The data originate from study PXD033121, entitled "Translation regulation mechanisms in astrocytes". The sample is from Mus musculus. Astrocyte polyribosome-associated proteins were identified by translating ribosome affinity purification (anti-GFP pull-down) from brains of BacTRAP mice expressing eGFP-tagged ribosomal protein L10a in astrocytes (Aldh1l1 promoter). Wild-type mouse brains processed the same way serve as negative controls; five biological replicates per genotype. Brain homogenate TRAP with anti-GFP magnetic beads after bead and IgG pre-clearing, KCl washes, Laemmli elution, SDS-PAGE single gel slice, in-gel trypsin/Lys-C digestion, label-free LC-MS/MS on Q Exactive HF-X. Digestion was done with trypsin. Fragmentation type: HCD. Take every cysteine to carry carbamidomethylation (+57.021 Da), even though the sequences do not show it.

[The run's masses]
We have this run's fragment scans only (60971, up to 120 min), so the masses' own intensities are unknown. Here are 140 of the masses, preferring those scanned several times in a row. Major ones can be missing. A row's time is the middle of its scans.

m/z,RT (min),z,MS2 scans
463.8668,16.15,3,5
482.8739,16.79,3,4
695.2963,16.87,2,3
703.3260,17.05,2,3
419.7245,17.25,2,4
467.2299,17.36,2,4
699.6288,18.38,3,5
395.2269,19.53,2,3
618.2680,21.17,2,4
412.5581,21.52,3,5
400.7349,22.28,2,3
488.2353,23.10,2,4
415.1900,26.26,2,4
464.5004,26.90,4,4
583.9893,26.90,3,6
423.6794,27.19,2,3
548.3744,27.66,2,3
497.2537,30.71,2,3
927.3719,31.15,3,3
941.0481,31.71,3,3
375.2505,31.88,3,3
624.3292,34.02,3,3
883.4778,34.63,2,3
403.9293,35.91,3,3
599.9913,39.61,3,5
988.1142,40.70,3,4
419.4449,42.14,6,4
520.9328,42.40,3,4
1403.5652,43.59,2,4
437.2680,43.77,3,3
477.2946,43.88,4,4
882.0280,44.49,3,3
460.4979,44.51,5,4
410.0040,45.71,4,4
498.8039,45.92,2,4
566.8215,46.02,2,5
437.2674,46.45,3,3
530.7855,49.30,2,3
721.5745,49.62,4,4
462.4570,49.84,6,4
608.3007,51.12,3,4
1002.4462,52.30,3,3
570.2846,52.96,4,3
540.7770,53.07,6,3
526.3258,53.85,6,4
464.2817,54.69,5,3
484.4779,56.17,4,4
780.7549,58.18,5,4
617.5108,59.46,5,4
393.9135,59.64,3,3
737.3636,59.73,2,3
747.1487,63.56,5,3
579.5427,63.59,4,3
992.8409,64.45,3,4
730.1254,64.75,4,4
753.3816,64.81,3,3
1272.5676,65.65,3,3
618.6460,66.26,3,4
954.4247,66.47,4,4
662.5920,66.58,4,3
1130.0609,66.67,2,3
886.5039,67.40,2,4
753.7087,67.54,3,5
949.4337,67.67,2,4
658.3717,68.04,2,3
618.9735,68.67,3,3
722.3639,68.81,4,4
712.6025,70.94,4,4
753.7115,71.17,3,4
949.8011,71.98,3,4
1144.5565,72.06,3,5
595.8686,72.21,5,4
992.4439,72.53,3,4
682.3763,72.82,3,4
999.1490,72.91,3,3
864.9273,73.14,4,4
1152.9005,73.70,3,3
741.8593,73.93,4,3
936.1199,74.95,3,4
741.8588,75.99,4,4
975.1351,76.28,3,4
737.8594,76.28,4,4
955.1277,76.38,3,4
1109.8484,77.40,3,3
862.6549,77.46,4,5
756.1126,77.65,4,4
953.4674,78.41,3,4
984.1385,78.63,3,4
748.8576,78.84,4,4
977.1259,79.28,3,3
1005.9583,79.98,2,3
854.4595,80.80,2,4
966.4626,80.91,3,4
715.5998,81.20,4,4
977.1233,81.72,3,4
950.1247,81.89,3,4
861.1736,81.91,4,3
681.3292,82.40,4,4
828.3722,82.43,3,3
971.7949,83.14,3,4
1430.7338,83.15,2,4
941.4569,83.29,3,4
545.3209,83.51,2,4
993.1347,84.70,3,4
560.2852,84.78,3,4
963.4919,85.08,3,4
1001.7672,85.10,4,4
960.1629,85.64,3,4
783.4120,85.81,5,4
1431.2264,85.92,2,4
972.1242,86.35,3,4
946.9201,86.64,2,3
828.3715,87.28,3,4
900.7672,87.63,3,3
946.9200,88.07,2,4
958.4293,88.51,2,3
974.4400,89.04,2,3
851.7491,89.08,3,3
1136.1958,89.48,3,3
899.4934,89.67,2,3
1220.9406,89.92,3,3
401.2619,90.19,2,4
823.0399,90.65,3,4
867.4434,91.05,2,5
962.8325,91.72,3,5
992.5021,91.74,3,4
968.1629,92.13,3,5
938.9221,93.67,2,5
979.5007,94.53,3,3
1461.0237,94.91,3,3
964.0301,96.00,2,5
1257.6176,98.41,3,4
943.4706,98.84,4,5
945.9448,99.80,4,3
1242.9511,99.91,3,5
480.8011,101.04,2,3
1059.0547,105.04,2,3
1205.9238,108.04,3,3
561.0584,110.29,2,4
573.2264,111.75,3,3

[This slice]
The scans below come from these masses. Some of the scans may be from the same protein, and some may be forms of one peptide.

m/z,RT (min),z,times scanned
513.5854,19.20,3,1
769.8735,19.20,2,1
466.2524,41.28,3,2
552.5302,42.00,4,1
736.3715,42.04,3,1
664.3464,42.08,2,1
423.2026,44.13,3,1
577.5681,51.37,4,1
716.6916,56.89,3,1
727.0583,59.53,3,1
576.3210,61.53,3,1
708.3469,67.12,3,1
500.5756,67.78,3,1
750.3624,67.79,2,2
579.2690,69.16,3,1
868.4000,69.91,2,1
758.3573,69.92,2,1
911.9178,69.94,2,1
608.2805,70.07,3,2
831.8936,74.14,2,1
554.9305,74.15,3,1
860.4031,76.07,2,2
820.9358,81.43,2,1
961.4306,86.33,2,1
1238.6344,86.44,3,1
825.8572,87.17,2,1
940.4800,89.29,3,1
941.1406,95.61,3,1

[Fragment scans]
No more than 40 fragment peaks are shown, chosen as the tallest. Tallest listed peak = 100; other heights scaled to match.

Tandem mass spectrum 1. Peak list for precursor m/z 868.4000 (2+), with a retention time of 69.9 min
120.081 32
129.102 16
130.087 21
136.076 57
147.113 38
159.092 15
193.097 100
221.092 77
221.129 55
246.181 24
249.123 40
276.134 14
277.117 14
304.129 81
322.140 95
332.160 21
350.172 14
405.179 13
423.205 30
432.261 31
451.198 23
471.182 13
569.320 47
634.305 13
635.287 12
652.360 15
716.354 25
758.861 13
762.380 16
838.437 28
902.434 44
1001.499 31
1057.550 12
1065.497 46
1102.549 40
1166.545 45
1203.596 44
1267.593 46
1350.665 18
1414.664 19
ID: GYTFTTYWM[Oxidation]HWVK
Estimated probability: 0.99
From: ScFv 6H8 protein (scFv 6H8, Q7TQM2)
Interpreted peaks: 193.097 (a2), 322.140 (b3), 304.129 (b3-H2O), 221.092 (b2), 136.076 (Imm-Y), 221.129 (TF-CO internal), 569.320 (y4), 1267.593 (y9), 1065.497 (y7), 1166.545 (y8), 1203.596 (y9-CH4SO), 902.434 (y6), 249.123 (TF internal), 1102.549 (y8-CH4SO), 147.113 (y1), 120.081 (Imm-F), 1001.499 (y7-CH4SO), 432.261 (y3), 838.437 (y6-CH4SO), 716.354 (y5), 246.181 (y2), 451.198 (b4-H2O), 332.160 (TFT-H2O internal), 130.087 (y1-NH3), 1414.664 (y10), 1350.665 (y10-CH4SO), 129.102 (y1-H2O), 652.360 (y5-CH4SO), 159.092 (Imm-W), 350.172 (TFT internal), 634.305 (y9^2), 471.182 (WM[Oxidation]H internal)

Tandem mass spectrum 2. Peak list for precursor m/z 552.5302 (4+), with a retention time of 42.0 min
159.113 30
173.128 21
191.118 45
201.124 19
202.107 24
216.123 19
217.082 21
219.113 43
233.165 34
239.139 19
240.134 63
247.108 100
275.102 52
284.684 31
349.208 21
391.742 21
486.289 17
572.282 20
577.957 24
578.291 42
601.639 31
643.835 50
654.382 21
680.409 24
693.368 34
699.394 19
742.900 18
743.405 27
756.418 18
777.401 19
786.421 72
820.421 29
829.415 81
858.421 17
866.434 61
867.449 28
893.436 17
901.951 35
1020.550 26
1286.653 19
ID: GSLFACSVVHEGLHNHLTTK
Estimated probability: 0.90
From: Igh protein (Igh, Q58E56)
Interpreted peaks: 786.421 (y14^2), 240.134 (b3-H2O), 866.434 (y15^2), 643.835 (y11^2), 578.291 (y15^3 13C), 901.951 (y16^2), 693.368 (y12^2), 601.639 (y16^3), 743.405 (y13^2 13C), 1020.550 (y9), 577.957 (y15^3), 349.208 (y3), 1286.653 (y11), 742.900 (y13^2), 893.436 (y16-NH3^2)

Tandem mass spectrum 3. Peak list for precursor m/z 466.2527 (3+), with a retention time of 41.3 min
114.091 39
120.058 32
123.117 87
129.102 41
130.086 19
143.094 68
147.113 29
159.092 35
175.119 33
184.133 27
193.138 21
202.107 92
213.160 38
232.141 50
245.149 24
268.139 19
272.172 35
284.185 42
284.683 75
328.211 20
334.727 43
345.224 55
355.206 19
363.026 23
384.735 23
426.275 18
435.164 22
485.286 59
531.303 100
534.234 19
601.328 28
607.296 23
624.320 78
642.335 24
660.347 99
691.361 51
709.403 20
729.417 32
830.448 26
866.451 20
ID: QRPGQGLEWIGR
Estimated probability: 0.99
From: IgM heavy chain VDJ region (X5J5T7)
Interpreted peaks: 531.303 (y4), 660.347 (y5), 624.320 (b6), 345.224 (y3), 232.141 (y2), 159.092 (Imm-W), 175.119 (y1), 830.448 (y7), 642.335 (y5-H2O), 607.296 (b6-NH3), 866.451 (b8), 268.139 (b2-NH3)

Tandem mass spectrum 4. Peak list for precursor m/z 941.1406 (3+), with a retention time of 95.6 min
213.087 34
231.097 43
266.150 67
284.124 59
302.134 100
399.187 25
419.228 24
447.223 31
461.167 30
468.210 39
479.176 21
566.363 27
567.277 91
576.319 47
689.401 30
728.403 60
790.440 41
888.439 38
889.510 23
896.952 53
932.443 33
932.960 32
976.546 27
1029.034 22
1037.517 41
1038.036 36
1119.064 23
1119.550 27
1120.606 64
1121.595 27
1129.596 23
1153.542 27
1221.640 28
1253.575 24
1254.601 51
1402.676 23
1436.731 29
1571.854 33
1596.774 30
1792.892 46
ID: [Formyl]-TTAPSVYPLAPVCGGTTGSSVTLGCLVK
Estimated probability: 0.70
Runners-up: T[Formyl]TAPSVYPLAPVCGGTTGSSVTLGCLVK, probability 0.10; TT[Formyl]APSVYPLAPVCGGTTGSSVTLGCLVK, probability 0.10
From: Igh protein (Igh, Q58E56)
Interpreted peaks, taking the likeliest candidate: 302.134 (b3), 567.277 (b6-H2O), 1120.606 (y11), 284.124 (b3-H2O), 896.952 (y18^2), 576.319 (y5), 1792.892 (y18), 231.097 (b2), 790.440 (y7), 1037.517 (y21^2), 468.210 (b5-H2O), 888.439 (y18-NH3^2), 213.087 (b2-H2O), 447.223 (PSVY internal), 689.401 (y6), 1596.774 (y16), 1436.731 (y15), 1221.640 (y12), 976.546 (y9), 399.187 (b4), 1119.064 (y22^2), 889.510 (y8), 1029.034 (y21-NH3^2)

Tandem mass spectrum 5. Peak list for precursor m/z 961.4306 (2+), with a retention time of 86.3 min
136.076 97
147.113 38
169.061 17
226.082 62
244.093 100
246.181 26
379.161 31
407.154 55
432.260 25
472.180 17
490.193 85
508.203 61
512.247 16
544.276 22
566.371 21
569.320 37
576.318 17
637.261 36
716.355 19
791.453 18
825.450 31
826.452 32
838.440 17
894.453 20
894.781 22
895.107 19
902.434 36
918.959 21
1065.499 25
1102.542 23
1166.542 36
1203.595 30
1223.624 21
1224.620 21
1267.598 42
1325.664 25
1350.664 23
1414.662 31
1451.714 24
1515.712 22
Against scan 1, the neutral mass is about 186.06 Da heavier. The peaks in common include that scan's y3, y4, y5, y6, y7, y8, y9 and y10. Moved by the same mass: that scan's b2 to 407.154 (b4 here), b3 to 508.203 (b5 here).
ID: [Formyl]-ASGYTFTTYWM[Oxidation]HWVK
Estimated probability: 0.90
From: ScFv 6H8 protein (scFv 6H8, Q7TQM2)
Interpreted peaks: 244.093 (b3), 136.076 (Imm-Y), 490.193 (b5-H2O), 226.082 (b3-H2O), 508.203 (b5), 407.154 (b4), 1267.598 (y9), 147.113 (y1), 569.320 (y4), 902.434 (y6), 1166.542 (y8), 637.261 (b6-H2O), 379.161 (a4), 1414.662 (y10), 1203.595 (y9-CH4SO), 246.181 (y2), 1065.499 (y7), 432.260 (y3), 1451.714 (y11-CH4SO), 1350.664 (y10-CH4SO), 1102.542 (y8-CH4SO), 1515.712 (y11), 716.355 (y5), 838.440 (y6-CH4SO), 169.061 (b2-H2O)

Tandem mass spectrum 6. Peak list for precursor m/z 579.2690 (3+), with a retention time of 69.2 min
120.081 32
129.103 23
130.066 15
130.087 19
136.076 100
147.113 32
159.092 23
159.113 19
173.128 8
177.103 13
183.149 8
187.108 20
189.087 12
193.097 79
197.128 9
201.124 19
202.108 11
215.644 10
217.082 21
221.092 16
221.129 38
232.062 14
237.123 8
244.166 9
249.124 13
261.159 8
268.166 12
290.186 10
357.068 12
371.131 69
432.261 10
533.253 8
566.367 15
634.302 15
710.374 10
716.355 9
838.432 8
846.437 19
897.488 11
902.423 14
The same neutral mass as scan 1, in a different charge state. Recurring here: that scan's b2, y1, y3, y5 and y9^2.
ID: GYTFTTYWM[Oxidation]HWVK
Estimated probability: 0.90
Runners-up: GYTFTTYWMH[Oxidation]WVK, probability 0.05
From: ScFv 6H8 protein (scFv 6H8, Q7TQM2)
Interpreted peaks, taking the likeliest candidate: 136.076 (Imm-Y), 193.097 (a2), 221.129 (TF-CO internal), 147.113 (y1), 120.081 (Imm-F), 159.092 (Imm-W), 129.103 (y1-H2O), 130.087 (y1-NH3), 221.092 (b2), 634.302 (y9^2), 249.124 (TF internal), 432.261 (y3), 716.355 (y5), 533.253 (y7^2), 838.432 (y6-CH4SO)

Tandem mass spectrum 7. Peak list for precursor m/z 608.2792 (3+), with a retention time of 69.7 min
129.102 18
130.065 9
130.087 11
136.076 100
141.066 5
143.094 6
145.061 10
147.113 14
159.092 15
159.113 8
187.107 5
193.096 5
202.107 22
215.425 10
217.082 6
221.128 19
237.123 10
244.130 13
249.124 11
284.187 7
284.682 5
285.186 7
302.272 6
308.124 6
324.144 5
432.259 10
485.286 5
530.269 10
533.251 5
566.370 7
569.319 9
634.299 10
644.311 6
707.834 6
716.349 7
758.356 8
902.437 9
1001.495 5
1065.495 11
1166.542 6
Relative to scan 1, this peptide measures about 87.03 Da heavier. Shared peaks include scan 1's y1, y3, y4, y5, y6, y7, y8 and y9^2. Moved by the same mass: that scan's b2 to 308.124 (b3 here).
ID: SGYTFTTYWM[Oxidation]HWVK
Estimated probability: 0.98
From: ScFv 6H8 protein (scFv 6H8, Q7TQM2)
Interpreted peaks: 136.076 (Imm-Y), 221.128 (TF-CO internal), 129.102 (y1-H2O), 159.092 (Imm-W), 147.113 (y1), 130.087 (y1-NH3), 249.124 (TF internal), 1065.495 (y7), 634.299 (y9^2), 432.259 (y3), 145.061 (b2), 902.437 (y6), 569.319 (y4), 758.356 (y11^2), 716.349 (y5), 1166.542 (y8), 308.124 (b3), 707.834 (y10^2), 533.251 (y7^2), 324.144 (HW internal), 1001.495 (y7-CH4SO)

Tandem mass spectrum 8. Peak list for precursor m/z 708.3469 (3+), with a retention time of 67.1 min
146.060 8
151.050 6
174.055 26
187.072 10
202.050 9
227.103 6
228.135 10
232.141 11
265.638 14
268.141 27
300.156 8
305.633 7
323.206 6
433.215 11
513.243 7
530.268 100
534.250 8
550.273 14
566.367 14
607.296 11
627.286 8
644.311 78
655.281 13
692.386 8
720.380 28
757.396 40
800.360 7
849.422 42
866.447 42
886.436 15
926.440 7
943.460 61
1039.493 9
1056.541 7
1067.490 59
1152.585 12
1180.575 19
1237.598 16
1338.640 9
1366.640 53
ID: no reliable match

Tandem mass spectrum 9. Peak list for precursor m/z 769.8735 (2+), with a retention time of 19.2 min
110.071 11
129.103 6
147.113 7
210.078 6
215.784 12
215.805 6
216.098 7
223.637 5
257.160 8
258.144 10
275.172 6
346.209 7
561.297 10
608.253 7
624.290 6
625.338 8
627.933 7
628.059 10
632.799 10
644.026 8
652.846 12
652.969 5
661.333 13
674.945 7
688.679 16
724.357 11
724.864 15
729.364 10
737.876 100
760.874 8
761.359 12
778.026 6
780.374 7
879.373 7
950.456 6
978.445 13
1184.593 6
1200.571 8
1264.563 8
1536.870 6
ID: M[Oxidation]RTGVACSVSQAQK
Estimated probability: 0.90
From: Large ribosomal subunit protein uL6 (Rpl9, P51410)
Interpreted peaks: 737.876 (precursor-CH4SO^2), 978.445 (b9), 761.359 (precursor-NH3^2), 561.297 (y5), 258.144 (y2-NH3), 632.799 (b12^2), 1200.571 (b12-CH4SO), 257.160 (y2-H2O), 760.874 (precursor-H2O^2), 1264.563 (b12), 346.209 (y3), 147.113 (y1), 879.373 (b8), 275.172 (y2), 624.290 (b12-NH3^2), 129.103 (y1-H2O), 950.456 (a9)

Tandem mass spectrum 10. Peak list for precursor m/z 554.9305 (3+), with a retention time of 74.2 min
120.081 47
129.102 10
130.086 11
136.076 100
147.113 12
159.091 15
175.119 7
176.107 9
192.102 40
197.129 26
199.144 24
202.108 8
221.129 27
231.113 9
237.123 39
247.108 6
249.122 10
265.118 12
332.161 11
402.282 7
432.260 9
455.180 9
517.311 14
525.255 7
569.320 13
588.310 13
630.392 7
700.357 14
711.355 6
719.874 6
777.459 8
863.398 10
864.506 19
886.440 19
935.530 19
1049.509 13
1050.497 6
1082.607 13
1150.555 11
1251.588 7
Compared with scan 1, this peptide measures about 73.02 Da lighter. Shared peaks include scan 1's y1, y3 and y4.
ID: YTFTTYWMHWVK
Estimated probability: 0.99
From: ScFv 6H8 protein (scFv 6H8, Q7TQM2)
Interpreted peaks: 136.076 (Imm-Y), 120.081 (Imm-F), 237.123 (a2), 221.129 (TF-CO internal), 886.440 (y6), 159.091 (Imm-W), 700.357 (y5), 1049.509 (y7), 569.320 (y4), 265.118 (b2), 147.113 (y1), 1150.555 (y8), 130.086 (y1-NH3), 129.102 (y1-H2O), 249.122 (TF internal), 231.113 (TF-H2O internal), 432.260 (y3), 1251.588 (y9), 525.255 (y7^2), 247.108 (b2-H2O)

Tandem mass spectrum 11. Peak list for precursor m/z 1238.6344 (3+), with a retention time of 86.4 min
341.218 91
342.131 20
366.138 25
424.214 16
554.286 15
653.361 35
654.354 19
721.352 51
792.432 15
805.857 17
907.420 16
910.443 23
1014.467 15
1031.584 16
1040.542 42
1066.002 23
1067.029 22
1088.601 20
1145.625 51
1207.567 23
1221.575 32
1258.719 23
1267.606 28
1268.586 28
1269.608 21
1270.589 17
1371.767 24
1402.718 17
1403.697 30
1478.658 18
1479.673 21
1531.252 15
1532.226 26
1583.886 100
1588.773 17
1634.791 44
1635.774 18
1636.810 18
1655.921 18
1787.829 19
ID: VPITQNPCPPLKECPPCAAPDLLGGPSVFIFPPK
Estimated probability: 0.90
From: Igh protein (Igh, Q58E56)
Interpreted peaks: 1583.886 (y15), 341.218 (y3), 1145.625 (y11), 1634.791 (b14), 1040.542 (y20^2), 653.361 (b6), 1371.767 (y13), 1066.002 (b19^2), 910.443 (b8), 1258.719 (y12), 1088.601 (y10), 1402.718 (y26^2), 1031.584 (y9), 554.286 (PITQN internal), 792.432 (y15^2), 1531.252 (y28^2)

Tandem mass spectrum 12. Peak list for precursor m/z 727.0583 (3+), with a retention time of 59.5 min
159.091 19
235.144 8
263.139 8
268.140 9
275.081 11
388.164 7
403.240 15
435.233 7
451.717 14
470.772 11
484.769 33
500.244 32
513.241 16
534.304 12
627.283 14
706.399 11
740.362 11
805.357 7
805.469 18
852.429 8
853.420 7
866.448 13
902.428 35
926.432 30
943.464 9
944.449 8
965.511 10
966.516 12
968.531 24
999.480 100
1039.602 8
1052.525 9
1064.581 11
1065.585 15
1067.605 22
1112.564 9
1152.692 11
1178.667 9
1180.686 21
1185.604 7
ID: GPVRAPQVYVLPPPAEEMTK
Estimated probability: 0.90
From: Igh protein (Igh, Q58E56)
Interpreted peaks: 999.480 (y9), 902.428 (y8), 484.769 (b9^2), 500.244 (y9^2), 968.531 (b9), 1067.605 (b10), 1180.686 (b11), 805.469 (b8), 403.240 (b8^2), 451.717 (y8^2), 534.304 (b10^2), 1152.692 (a11), 706.399 (b7), 1112.564 (y10), 1039.602 (a10), 263.139 (VY internal), 235.144 (VY-CO internal)

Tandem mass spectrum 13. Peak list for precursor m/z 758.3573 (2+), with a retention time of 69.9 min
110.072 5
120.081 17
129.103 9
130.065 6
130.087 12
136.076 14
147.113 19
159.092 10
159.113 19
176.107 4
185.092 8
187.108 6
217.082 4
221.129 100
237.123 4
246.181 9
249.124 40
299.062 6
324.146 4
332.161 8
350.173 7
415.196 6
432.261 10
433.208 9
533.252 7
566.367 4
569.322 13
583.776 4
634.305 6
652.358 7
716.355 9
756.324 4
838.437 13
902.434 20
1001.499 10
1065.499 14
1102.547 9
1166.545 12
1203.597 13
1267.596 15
Relative to scan 6, the neutral mass is about 220.09 Da lighter. The peaks in common include that scan's y1, y3, y5, y7^2 and y9^2.
ID: TFTTYWM[Oxidation]HWVK
Estimated probability: 0.98
From: ScFv 6H8 protein (scFv 6H8, Q7TQM2)
Interpreted peaks: 221.129 (a2), 249.124 (b2), 902.434 (y6), 147.113 (y1), 120.081 (Imm-F), 1267.596 (y9), 136.076 (Imm-Y), 1065.499 (y7), 838.437 (y6-CH4SO), 1203.597 (y9-CH4SO), 569.322 (y4), 1166.545 (y8), 130.087 (y1-NH3), 159.092 (Imm-W), 432.261 (y3), 1001.499 (y7-CH4SO), 1102.547 (y8-CH4SO), 129.103 (y1-H2O), 716.355 (y5), 246.181 (y2), 433.208 (b4-H2O), 332.161 (b3-H2O), 533.252 (y7^2), 350.173 (b3), 652.358 (y5-CH4SO), 634.305 (y9^2), 110.072 (Imm-H), 583.776 (y8^2), 324.146 (HW internal)

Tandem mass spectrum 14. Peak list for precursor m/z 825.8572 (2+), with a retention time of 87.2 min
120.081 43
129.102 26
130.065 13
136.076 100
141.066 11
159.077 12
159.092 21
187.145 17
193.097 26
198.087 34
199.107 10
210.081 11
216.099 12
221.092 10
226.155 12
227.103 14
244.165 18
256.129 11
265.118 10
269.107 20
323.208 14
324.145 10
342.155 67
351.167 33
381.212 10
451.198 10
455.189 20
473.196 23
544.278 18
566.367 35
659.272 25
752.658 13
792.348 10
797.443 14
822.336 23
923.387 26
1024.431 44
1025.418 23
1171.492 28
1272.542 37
ID: ASGYTFTTYWMHW
Estimated probability: 0.99
From: ScFv 6H8 protein (scFv 6H8, Q7TQM2)
Interpreted peaks: 136.076 (Imm-Y), 342.155 (y2), 1024.431 (y7), 120.081 (Imm-F), 1272.542 (y9), 198.087 (b3-H2O), 1171.492 (y8), 923.387 (y6), 193.097 (GY-CO internal), 659.272 (y4), 822.336 (y5), 473.196 (y3), 159.092 (Imm-W), 269.107 (MH internal), 216.099 (b3), 159.077 (b2), 141.066 (b2-H2O), 265.118 (YT internal), 451.198 (TYW internal), 221.092 (GY internal), 324.145 (y2-H2O)

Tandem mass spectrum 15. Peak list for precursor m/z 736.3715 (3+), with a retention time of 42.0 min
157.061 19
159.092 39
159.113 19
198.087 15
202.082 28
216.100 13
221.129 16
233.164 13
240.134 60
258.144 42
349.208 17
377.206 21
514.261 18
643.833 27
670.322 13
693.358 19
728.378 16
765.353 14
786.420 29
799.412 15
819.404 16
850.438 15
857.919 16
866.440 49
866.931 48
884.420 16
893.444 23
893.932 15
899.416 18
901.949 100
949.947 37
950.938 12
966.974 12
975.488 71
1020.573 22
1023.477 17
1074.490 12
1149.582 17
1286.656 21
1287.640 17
The same neutral mass as scan 2, at another charge and at about the same time. Shared peaks include scan 2's y3, y9, y11, y11^2, y12^2, y14^2, y15^2 and y16^2.
ID: GSLFACSVVHEGLHNHLTTK
Estimated probability: 0.99
From: Igh protein (Igh, Q58E56)
Interpreted peaks: 901.949 (y16^2), 975.488 (y17^2), 240.134 (b3-H2O), 866.440 (y15^2), 258.144 (b3), 786.420 (y14^2), 643.833 (y11^2), 893.444 (y16-NH3^2), 1020.573 (y9), 1286.656 (y11), 693.358 (y12^2), 349.208 (y3), 1149.582 (y10), 857.919 (y15-NH3^2), 850.438 (y7), 670.322 (b13-H2O^2), 966.974 (y17-NH3^2)

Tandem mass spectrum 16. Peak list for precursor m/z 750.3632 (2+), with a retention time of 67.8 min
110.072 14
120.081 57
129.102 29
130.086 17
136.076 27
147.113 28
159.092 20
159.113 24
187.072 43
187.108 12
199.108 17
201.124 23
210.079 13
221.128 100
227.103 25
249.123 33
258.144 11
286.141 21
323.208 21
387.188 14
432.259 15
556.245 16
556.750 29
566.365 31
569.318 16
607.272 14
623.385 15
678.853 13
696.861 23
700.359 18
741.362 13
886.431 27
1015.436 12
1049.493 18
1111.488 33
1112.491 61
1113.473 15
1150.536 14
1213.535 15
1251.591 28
Compared with scan 13, the neutral mass is about 15.99 Da lighter. Shared peaks include scan 13's b2, y1, y3 and y4. Moved by the same mass: scan 13's y5 to 700.359, y6 to 886.431, y7 to 1049.493, y8 to 1150.536, y9 to 1251.591.
ID: TFTTYWMHWVK
Estimated probability: 0.99
From: ScFv 6H8 protein (scFv 6H8, Q7TQM2)
Interpreted peaks: 221.128 (a2), 120.081 (Imm-F), 249.123 (b2), 129.102 (y1-H2O), 1251.591 (y9), 147.113 (y1), 886.431 (y6), 136.076 (Imm-Y), 159.092 (Imm-W), 700.359 (y5), 1049.493 (y7), 130.086 (y1-NH3), 569.318 (y4), 432.259 (y3), 1150.536 (y8), 110.072 (Imm-H), 741.362 (precursor-H2O^2)

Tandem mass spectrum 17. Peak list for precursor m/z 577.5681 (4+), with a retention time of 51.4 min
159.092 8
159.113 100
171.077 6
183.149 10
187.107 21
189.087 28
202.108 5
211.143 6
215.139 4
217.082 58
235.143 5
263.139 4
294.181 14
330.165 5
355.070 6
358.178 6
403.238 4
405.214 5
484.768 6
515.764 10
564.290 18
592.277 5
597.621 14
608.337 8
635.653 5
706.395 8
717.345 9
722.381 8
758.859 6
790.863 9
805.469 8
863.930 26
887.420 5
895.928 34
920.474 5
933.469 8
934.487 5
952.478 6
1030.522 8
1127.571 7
Against scan 12, the neutral mass is about 128.09 Da heavier. Shared peaks include that scan's b7, b8, b8^2 and b9^2. Shifted by that mass, divided by the ion's charge: scan 12's y8 to 1030.522 (y9 here), y8^2 to 515.764 (y9^2 here), y9 to 1127.571 (y10 here), y9^2 to 564.290 (y10^2 here).
ID: GPVRAPQVYVLPPPAEEMTKK
Estimated probability: 0.90
From: Igh protein (Igh, Q58E56)
Interpreted peaks: 564.290 (y10^2), 515.764 (y9^2), 1030.522 (y9), 805.469 (b8), 933.469 (y8), 706.395 (b7), 1127.571 (y10), 484.768 (b9^2), 403.238 (b8^2)

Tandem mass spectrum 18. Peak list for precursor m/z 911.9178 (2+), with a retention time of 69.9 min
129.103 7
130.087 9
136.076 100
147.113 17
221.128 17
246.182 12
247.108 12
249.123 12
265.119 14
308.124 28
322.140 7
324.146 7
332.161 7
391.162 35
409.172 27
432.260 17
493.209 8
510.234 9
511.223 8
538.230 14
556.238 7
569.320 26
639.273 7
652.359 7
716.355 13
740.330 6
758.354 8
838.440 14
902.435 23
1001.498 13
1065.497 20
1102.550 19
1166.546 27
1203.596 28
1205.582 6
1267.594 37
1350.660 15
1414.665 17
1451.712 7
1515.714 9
The same neutral mass as scan 7, in a different charge state and at about the same time. The peaks in common include that scan's y1, y3, y4, y5, y6, y7, y8 and y11^2.
ID: SGYTFTTYWM[Oxidation]HWVK
Estimated probability: 0.98
From: ScFv 6H8 protein (scFv 6H8, Q7TQM2)
Interpreted peaks: 136.076 (Imm-Y), 1267.594 (y9), 391.162 (b4-H2O), 308.124 (b3), 1203.596 (y9-CH4SO), 409.172 (b4), 1166.546 (y8), 569.320 (y4), 902.435 (y6), 1065.497 (y7), 1102.550 (y8-CH4SO), 1414.665 (y10), 147.113 (y1), 221.128 (TF-CO internal), 432.260 (y3), 1350.660 (y10-CH4SO), 538.230 (b5-H2O), 265.119 (YT internal), 838.440 (y6-CH4SO), 716.355 (y5), 1001.498 (y7-CH4SO), 249.123 (TF internal), 246.182 (y2), 247.108 (YT-H2O internal), 130.087 (y1-NH3), 1515.714 (y11), 758.354 (y11^2), 639.273 (b6-H2O), 1451.712 (y11-CH4SO), 129.103 (y1-H2O), 652.359 (y5-CH4SO), 324.146 (HW internal), 556.238 (b5), 322.140 (GYT internal), 740.330 (b7-H2O)

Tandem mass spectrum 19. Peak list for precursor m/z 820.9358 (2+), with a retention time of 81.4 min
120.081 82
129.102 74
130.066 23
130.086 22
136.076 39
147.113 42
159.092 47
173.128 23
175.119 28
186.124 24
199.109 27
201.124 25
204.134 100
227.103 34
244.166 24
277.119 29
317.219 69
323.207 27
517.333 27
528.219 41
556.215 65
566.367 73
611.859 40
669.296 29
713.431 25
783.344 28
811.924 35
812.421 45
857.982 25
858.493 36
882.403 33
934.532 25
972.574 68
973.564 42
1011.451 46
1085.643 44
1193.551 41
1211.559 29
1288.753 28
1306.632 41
ID: [Acetyl]-DFNHINVELSLLGK
Estimated probability: 0.45
Runners-up: something unlisted, probability 0.55
From: Large ribosomal subunit protein uL6 (Rpl9, P51410), if the peptide is right
Interpreted peaks: 204.134 (y2), 120.081 (Imm-F), 129.102 (y1-H2O), 317.219 (y3), 972.574 (y9), 556.215 (b4), 1011.451 (b8), 812.421 (precursor-NH3^2), 1085.643 (y10), 147.113 (y1), 1193.551 (b10-H2O), 528.219 (a4), 1306.632 (b11-H2O), 611.859 (y11^2), 811.924 (precursor-H2O^2), 882.403 (b7), 669.296 (b5), 1211.559 (b10), 277.119 (a2), 783.344 (b6), 517.333 (y5), 201.124 (LS internal), 186.124 (y2-H2O), 173.128 (LS-CO internal), 130.086 (y1-NH3)

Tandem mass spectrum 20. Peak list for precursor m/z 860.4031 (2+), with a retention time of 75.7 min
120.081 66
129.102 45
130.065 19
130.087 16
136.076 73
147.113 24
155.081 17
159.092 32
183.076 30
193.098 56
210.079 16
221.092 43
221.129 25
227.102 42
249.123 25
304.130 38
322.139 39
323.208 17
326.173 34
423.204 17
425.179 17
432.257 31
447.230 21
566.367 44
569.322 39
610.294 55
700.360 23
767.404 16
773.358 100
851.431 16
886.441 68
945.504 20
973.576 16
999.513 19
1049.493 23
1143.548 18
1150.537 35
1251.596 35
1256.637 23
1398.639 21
Against scan 6, the neutral mass is about 15.99 Da lighter. Recurring here: scan 6's b2, y1 and y3. Shifted by that mass: scan 6's y5 to 700.360.
ID: GYTFTTYWMHWVK
Estimated probability: 0.99
From: ScFv 6H8 protein (scFv 6H8, Q7TQM2)
Interpreted peaks: 136.076 (Imm-Y), 886.441 (y6), 120.081 (Imm-F), 193.098 (a2), 129.102 (y1-H2O), 221.092 (b2), 322.139 (b3), 569.322 (y4), 304.130 (b3-H2O), 1251.596 (y9), 1150.537 (y8), 159.092 (Imm-W), 432.257 (y3), 221.129 (TF-CO internal), 249.123 (TF internal), 147.113 (y1), 1049.493 (y7), 700.360 (y5), 130.087 (y1-NH3)

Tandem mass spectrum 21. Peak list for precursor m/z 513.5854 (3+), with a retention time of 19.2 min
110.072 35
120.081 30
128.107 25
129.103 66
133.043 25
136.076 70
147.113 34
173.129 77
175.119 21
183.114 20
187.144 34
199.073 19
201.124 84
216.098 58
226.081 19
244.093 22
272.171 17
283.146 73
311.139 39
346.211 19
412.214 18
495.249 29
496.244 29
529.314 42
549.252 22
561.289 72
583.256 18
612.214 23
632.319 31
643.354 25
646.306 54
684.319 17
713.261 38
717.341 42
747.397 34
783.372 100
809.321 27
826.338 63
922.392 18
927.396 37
ID: M[Oxidation]RTGVACSVSQAQK
Estimated probability: 0.90
From: Large ribosomal subunit protein uL6 (Rpl9, P51410)
Interpreted peaks: 561.289 (b5), 129.103 (y1-H2O), 747.397 (y7), 147.113 (y1), 632.319 (b6), 133.043 (Imm-C(cam)), 346.211 (y3)

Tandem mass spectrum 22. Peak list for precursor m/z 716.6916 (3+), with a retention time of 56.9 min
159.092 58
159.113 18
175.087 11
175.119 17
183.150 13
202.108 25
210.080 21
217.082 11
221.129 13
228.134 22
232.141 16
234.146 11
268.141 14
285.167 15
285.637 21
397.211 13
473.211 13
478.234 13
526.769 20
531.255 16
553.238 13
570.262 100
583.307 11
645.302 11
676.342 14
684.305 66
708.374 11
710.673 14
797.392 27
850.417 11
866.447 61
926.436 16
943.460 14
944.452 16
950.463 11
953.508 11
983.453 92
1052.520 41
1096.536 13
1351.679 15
Compared with scan 3, the neutral mass is about 751.32 Da heavier. The peaks in common include scan 3's b8. Shifted by that mass: that scan's y1 to 926.436 (y8 here), y2 to 983.453 (y9 here), y3 to 1096.536 (y10 here).
ID: QRPGQGLEWIGRIHPSDSD
Estimated probability: 0.90
From: IgM heavy chain VDJ region (X5J5T7)
Interpreted peaks: 983.453 (y9), 866.447 (b8), 159.092 (Imm-W), 1052.520 (b9), 526.769 (b9^2), 926.436 (y8), 285.167 (b2), 268.141 (b2-NH3), 1096.536 (y10), 583.307 (b10^2)

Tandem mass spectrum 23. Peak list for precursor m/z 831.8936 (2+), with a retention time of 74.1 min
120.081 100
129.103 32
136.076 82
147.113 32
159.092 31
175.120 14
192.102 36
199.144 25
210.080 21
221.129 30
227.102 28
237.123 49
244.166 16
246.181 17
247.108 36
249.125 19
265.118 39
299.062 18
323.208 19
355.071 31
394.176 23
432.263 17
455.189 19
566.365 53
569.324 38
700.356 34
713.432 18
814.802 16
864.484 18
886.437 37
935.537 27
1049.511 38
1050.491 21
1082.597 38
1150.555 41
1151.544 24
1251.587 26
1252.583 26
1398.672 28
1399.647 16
The same neutral mass as scan 10, in a different charge state and at about the same time. Shared peaks include that scan's y1, y3, y4, y5, y6, y7, y8 and y9.
ID: YTFTTYWMHWVK
Estimated probability: 0.99
From: ScFv 6H8 protein (scFv 6H8, Q7TQM2)
Interpreted peaks: 120.081 (Imm-F), 136.076 (Imm-Y), 237.123 (a2), 1150.555 (y8), 265.118 (b2), 569.324 (y4), 1049.511 (y7), 886.437 (y6), 247.108 (b2-H2O), 700.356 (y5), 129.103 (y1-H2O), 147.113 (y1), 159.092 (Imm-W), 221.129 (TF-CO internal), 1398.672 (y10), 1252.583 (y9 13C), 1251.587 (y9), 394.176 (b3-H2O), 249.125 (TF internal), 455.189 (WMH internal), 432.263 (y3), 246.181 (y2)

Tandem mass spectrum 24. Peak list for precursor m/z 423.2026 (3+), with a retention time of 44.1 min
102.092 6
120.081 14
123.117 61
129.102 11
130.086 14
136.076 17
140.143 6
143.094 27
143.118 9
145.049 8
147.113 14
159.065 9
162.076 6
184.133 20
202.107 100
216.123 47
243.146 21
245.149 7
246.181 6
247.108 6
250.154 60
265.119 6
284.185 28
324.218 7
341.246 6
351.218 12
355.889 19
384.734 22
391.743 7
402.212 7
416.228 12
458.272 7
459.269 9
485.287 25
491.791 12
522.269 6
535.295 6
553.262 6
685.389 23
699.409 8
ID: TTYWM[Oxidation]HWVK
Estimated probability: 0.35
Runners-up: something unlisted, probability 0.65
From: ScFv 6H8 protein (scFv 6H8, Q7TQM2), if the peptide is right
Interpreted peaks: 136.076 (Imm-Y), 130.086 (y1-NH3), 147.113 (y1), 129.102 (y1-H2O), 246.181 (y2)

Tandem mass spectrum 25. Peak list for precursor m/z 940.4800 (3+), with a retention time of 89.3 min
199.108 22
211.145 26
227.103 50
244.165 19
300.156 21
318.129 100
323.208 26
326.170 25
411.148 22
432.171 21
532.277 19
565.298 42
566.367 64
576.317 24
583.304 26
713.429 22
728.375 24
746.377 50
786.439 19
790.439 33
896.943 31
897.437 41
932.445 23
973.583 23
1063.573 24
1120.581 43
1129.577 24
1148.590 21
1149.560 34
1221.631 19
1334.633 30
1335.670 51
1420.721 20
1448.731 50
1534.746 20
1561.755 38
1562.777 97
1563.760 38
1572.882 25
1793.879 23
ID: [Delta:H(2)C(2)]-TTAPSVYPLAPVCGGTTGSSVTLGCLVK
Estimated probability: 0.35
Runners-up: something unlisted, probability 0.65
From: Igh protein (Igh, Q58E56), if the peptide is right
Interpreted peaks: 746.377 (b7), 1120.581 (y11), 565.298 (b6-H2O), 790.439 (y7), 896.943 (y18^2), 583.304 (b6), 576.317 (y5), 1063.573 (y10), 728.375 (b7-H2O), 932.445 (y19^2), 300.156 (b3), 1221.631 (y12)

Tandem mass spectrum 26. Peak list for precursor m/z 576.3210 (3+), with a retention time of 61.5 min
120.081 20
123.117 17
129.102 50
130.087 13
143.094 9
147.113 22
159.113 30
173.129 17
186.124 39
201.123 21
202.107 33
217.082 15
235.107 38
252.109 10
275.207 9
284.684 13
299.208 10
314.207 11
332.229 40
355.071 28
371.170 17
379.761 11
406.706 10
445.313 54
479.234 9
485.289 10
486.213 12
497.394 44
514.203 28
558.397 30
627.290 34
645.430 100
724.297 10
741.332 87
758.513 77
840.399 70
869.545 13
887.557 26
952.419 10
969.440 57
ID: DFNHINVELSLLGKK
Estimated probability: 0.99
From: Large ribosomal subunit protein uL6 (Rpl9, P51410)
Interpreted peaks: 645.430 (y6), 741.332 (b6), 758.513 (y7), 840.399 (b7), 969.440 (b8), 445.313 (y4), 129.102 (y1-H2O), 332.229 (y3), 186.124 (GK internal), 235.107 (a2), 627.290 (b5), 558.397 (y5), 514.203 (b4), 887.557 (y8), 147.113 (y1), 201.123 (LS internal), 120.081 (Imm-F), 371.170 (b6^2), 173.129 (LS-CO internal), 869.545 (y8-H2O), 130.087 (y1-NH3), 486.213 (a4), 379.761 (y7^2), 314.207 (LSL internal), 252.109 (NH internal), 299.208 (LGK internal), 952.419 (b8-NH3), 275.207 (y2), 479.234 (NHIN internal)

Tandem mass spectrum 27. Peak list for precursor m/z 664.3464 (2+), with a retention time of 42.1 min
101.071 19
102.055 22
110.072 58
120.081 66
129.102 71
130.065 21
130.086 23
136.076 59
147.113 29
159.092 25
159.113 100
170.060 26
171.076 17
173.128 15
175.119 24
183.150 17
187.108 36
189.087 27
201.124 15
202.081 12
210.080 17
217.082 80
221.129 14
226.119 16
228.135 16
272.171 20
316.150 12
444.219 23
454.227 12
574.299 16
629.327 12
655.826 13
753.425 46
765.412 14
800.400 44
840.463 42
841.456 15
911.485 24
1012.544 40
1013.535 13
ID: SEVTASPLVGPDR
Estimated probability: 0.99
From: Serine/threonine-protein kinase MARK1 (Mark1, Q8VHJ5)
Interpreted peaks: 217.082 (b2), 753.425 (y7), 840.463 (y8), 1012.544 (y10), 189.087 (a2), 175.119 (y1), 911.485 (y9), 444.219 (y4), 102.055 (Imm-E), 655.826 (precursor-NH3^2), 316.150 (b3)

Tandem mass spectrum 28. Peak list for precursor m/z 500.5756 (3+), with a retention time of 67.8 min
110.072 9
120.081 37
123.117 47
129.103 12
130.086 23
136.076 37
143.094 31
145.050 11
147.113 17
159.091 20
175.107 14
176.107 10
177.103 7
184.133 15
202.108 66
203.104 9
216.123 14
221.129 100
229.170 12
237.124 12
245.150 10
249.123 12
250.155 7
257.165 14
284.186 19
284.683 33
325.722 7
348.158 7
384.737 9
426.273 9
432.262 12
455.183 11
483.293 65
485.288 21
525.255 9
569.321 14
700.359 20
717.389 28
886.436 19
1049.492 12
The same neutral mass as scan 16, at another charge and at about the same time. Recurring here: that scan's b2, y1, y3, y4, y5, y6 and y7.
ID: TFTTYWMHWVK
Estimated probability: 0.99
From: ScFv 6H8 protein (scFv 6H8, Q7TQM2)
Interpreted peaks: 221.129 (a2), 120.081 (Imm-F), 136.076 (Imm-Y), 130.086 (y1-NH3), 700.359 (y5), 159.091 (Imm-W), 886.436 (y6), 147.113 (y1), 569.321 (y4), 175.107 (TT-CO internal), 249.123 (b2), 129.103 (y1-H2O), 1049.492 (y7), 432.262 (y3), 455.183 (WMH internal), 203.104 (TT internal), 525.255 (y7^2), 110.072 (Imm-H)

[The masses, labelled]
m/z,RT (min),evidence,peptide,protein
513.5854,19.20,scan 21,M[Oxidation]RTGVACSVSQAQK,Rpl9
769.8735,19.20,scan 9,M[Oxidation]RTGVACSVSQAQK,Rpl9
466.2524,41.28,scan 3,QRPGQGLEWIGR,IgM heavy chain VDJ region (X5J5T7)
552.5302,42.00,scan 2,GSLFACSVVHEGLHNHLTTK,Igh
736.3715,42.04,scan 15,GSLFACSVVHEGLHNHLTTK,Igh
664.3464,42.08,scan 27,SEVTASPLVGPDR,Mark1
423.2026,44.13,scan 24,TTYWM[Oxidation]HWVK (only a guess),"scFv 6H8, if the peptide is right"
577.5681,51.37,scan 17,GPVRAPQVYVLPPPAEEMTKK,Igh
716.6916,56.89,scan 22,QRPGQGLEWIGRIHPSDSD,IgM heavy chain VDJ region (X5J5T7)
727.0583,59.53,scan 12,GPVRAPQVYVLPPPAEEMTK,Igh
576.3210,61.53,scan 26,DFNHINVELSLLGKK,Rpl9
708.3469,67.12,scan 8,no label,-
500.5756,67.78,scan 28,TFTTYWMHWVK,scFv 6H8
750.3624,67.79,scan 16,TFTTYWMHWVK,scFv 6H8
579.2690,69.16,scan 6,GYTFTTYWM[Oxidation]HWVK (site uncertain),scFv 6H8
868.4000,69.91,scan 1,GYTFTTYWM[Oxidation]HWVK,scFv 6H8
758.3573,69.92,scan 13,TFTTYWM[Oxidation]HWVK,scFv 6H8
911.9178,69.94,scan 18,SGYTFTTYWM[Oxidation]HWVK,scFv 6H8
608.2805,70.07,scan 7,SGYTFTTYWM[Oxidation]HWVK,scFv 6H8
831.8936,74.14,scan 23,YTFTTYWMHWVK,scFv 6H8
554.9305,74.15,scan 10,YTFTTYWMHWVK,scFv 6H8
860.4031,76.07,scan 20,GYTFTTYWMHWVK,scFv 6H8
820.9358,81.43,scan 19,[Acetyl]-DFNHINVELSLLGK (only a guess),"Rpl9, if the peptide is right"
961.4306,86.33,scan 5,[Formyl]-ASGYTFTTYWM[Oxidation]HWVK,scFv 6H8
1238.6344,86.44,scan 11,VPITQNPCPPLKECPPCAAPDLLGGPSVFIFPPK,Igh
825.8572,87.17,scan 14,ASGYTFTTYWMHW,scFv 6H8
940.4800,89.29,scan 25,[Delta:H(2)C(2)]-TTAPSVYPLAPVCGGTTGSSVTLGCLVK (only a guess),"Igh, if the peptide is right"
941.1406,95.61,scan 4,[Formyl]-TTAPSVYPLAPVCGGTTGSSVTLGCLVK (site uncertain),Igh

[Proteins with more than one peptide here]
- Scans 1, 5, 6, 7, 10, 13, 14, 16, 18, 20, 23 and 28: 6 peptides of ScFv 6H8 protein (scFv 6H8, Q7TQM2). These scans cover residues 24-38 of its 243 residues. Scan 24 may belong here too.
- Scans 2, 4, 11, 12, 15 and 17: 5 peptides of Igh protein (Igh, Q58E56). These scans cover residues 145-172, 243-276, 371-391 and 450-469 of its 477 residues. Scan 25 may belong here too.
- Scans 3 and 22: 2 peptides of IgM heavy chain VDJ region (X5J5T7). These scans cover residues 20-38 of its 100 residues.
- Scans 9, 21 and 26: 2 peptides of Large ribosomal subunit protein uL6 (Rpl9, P51410). These scans cover residues 37-51 and 128-141 of its 192 residues. Scan 19 may belong here too.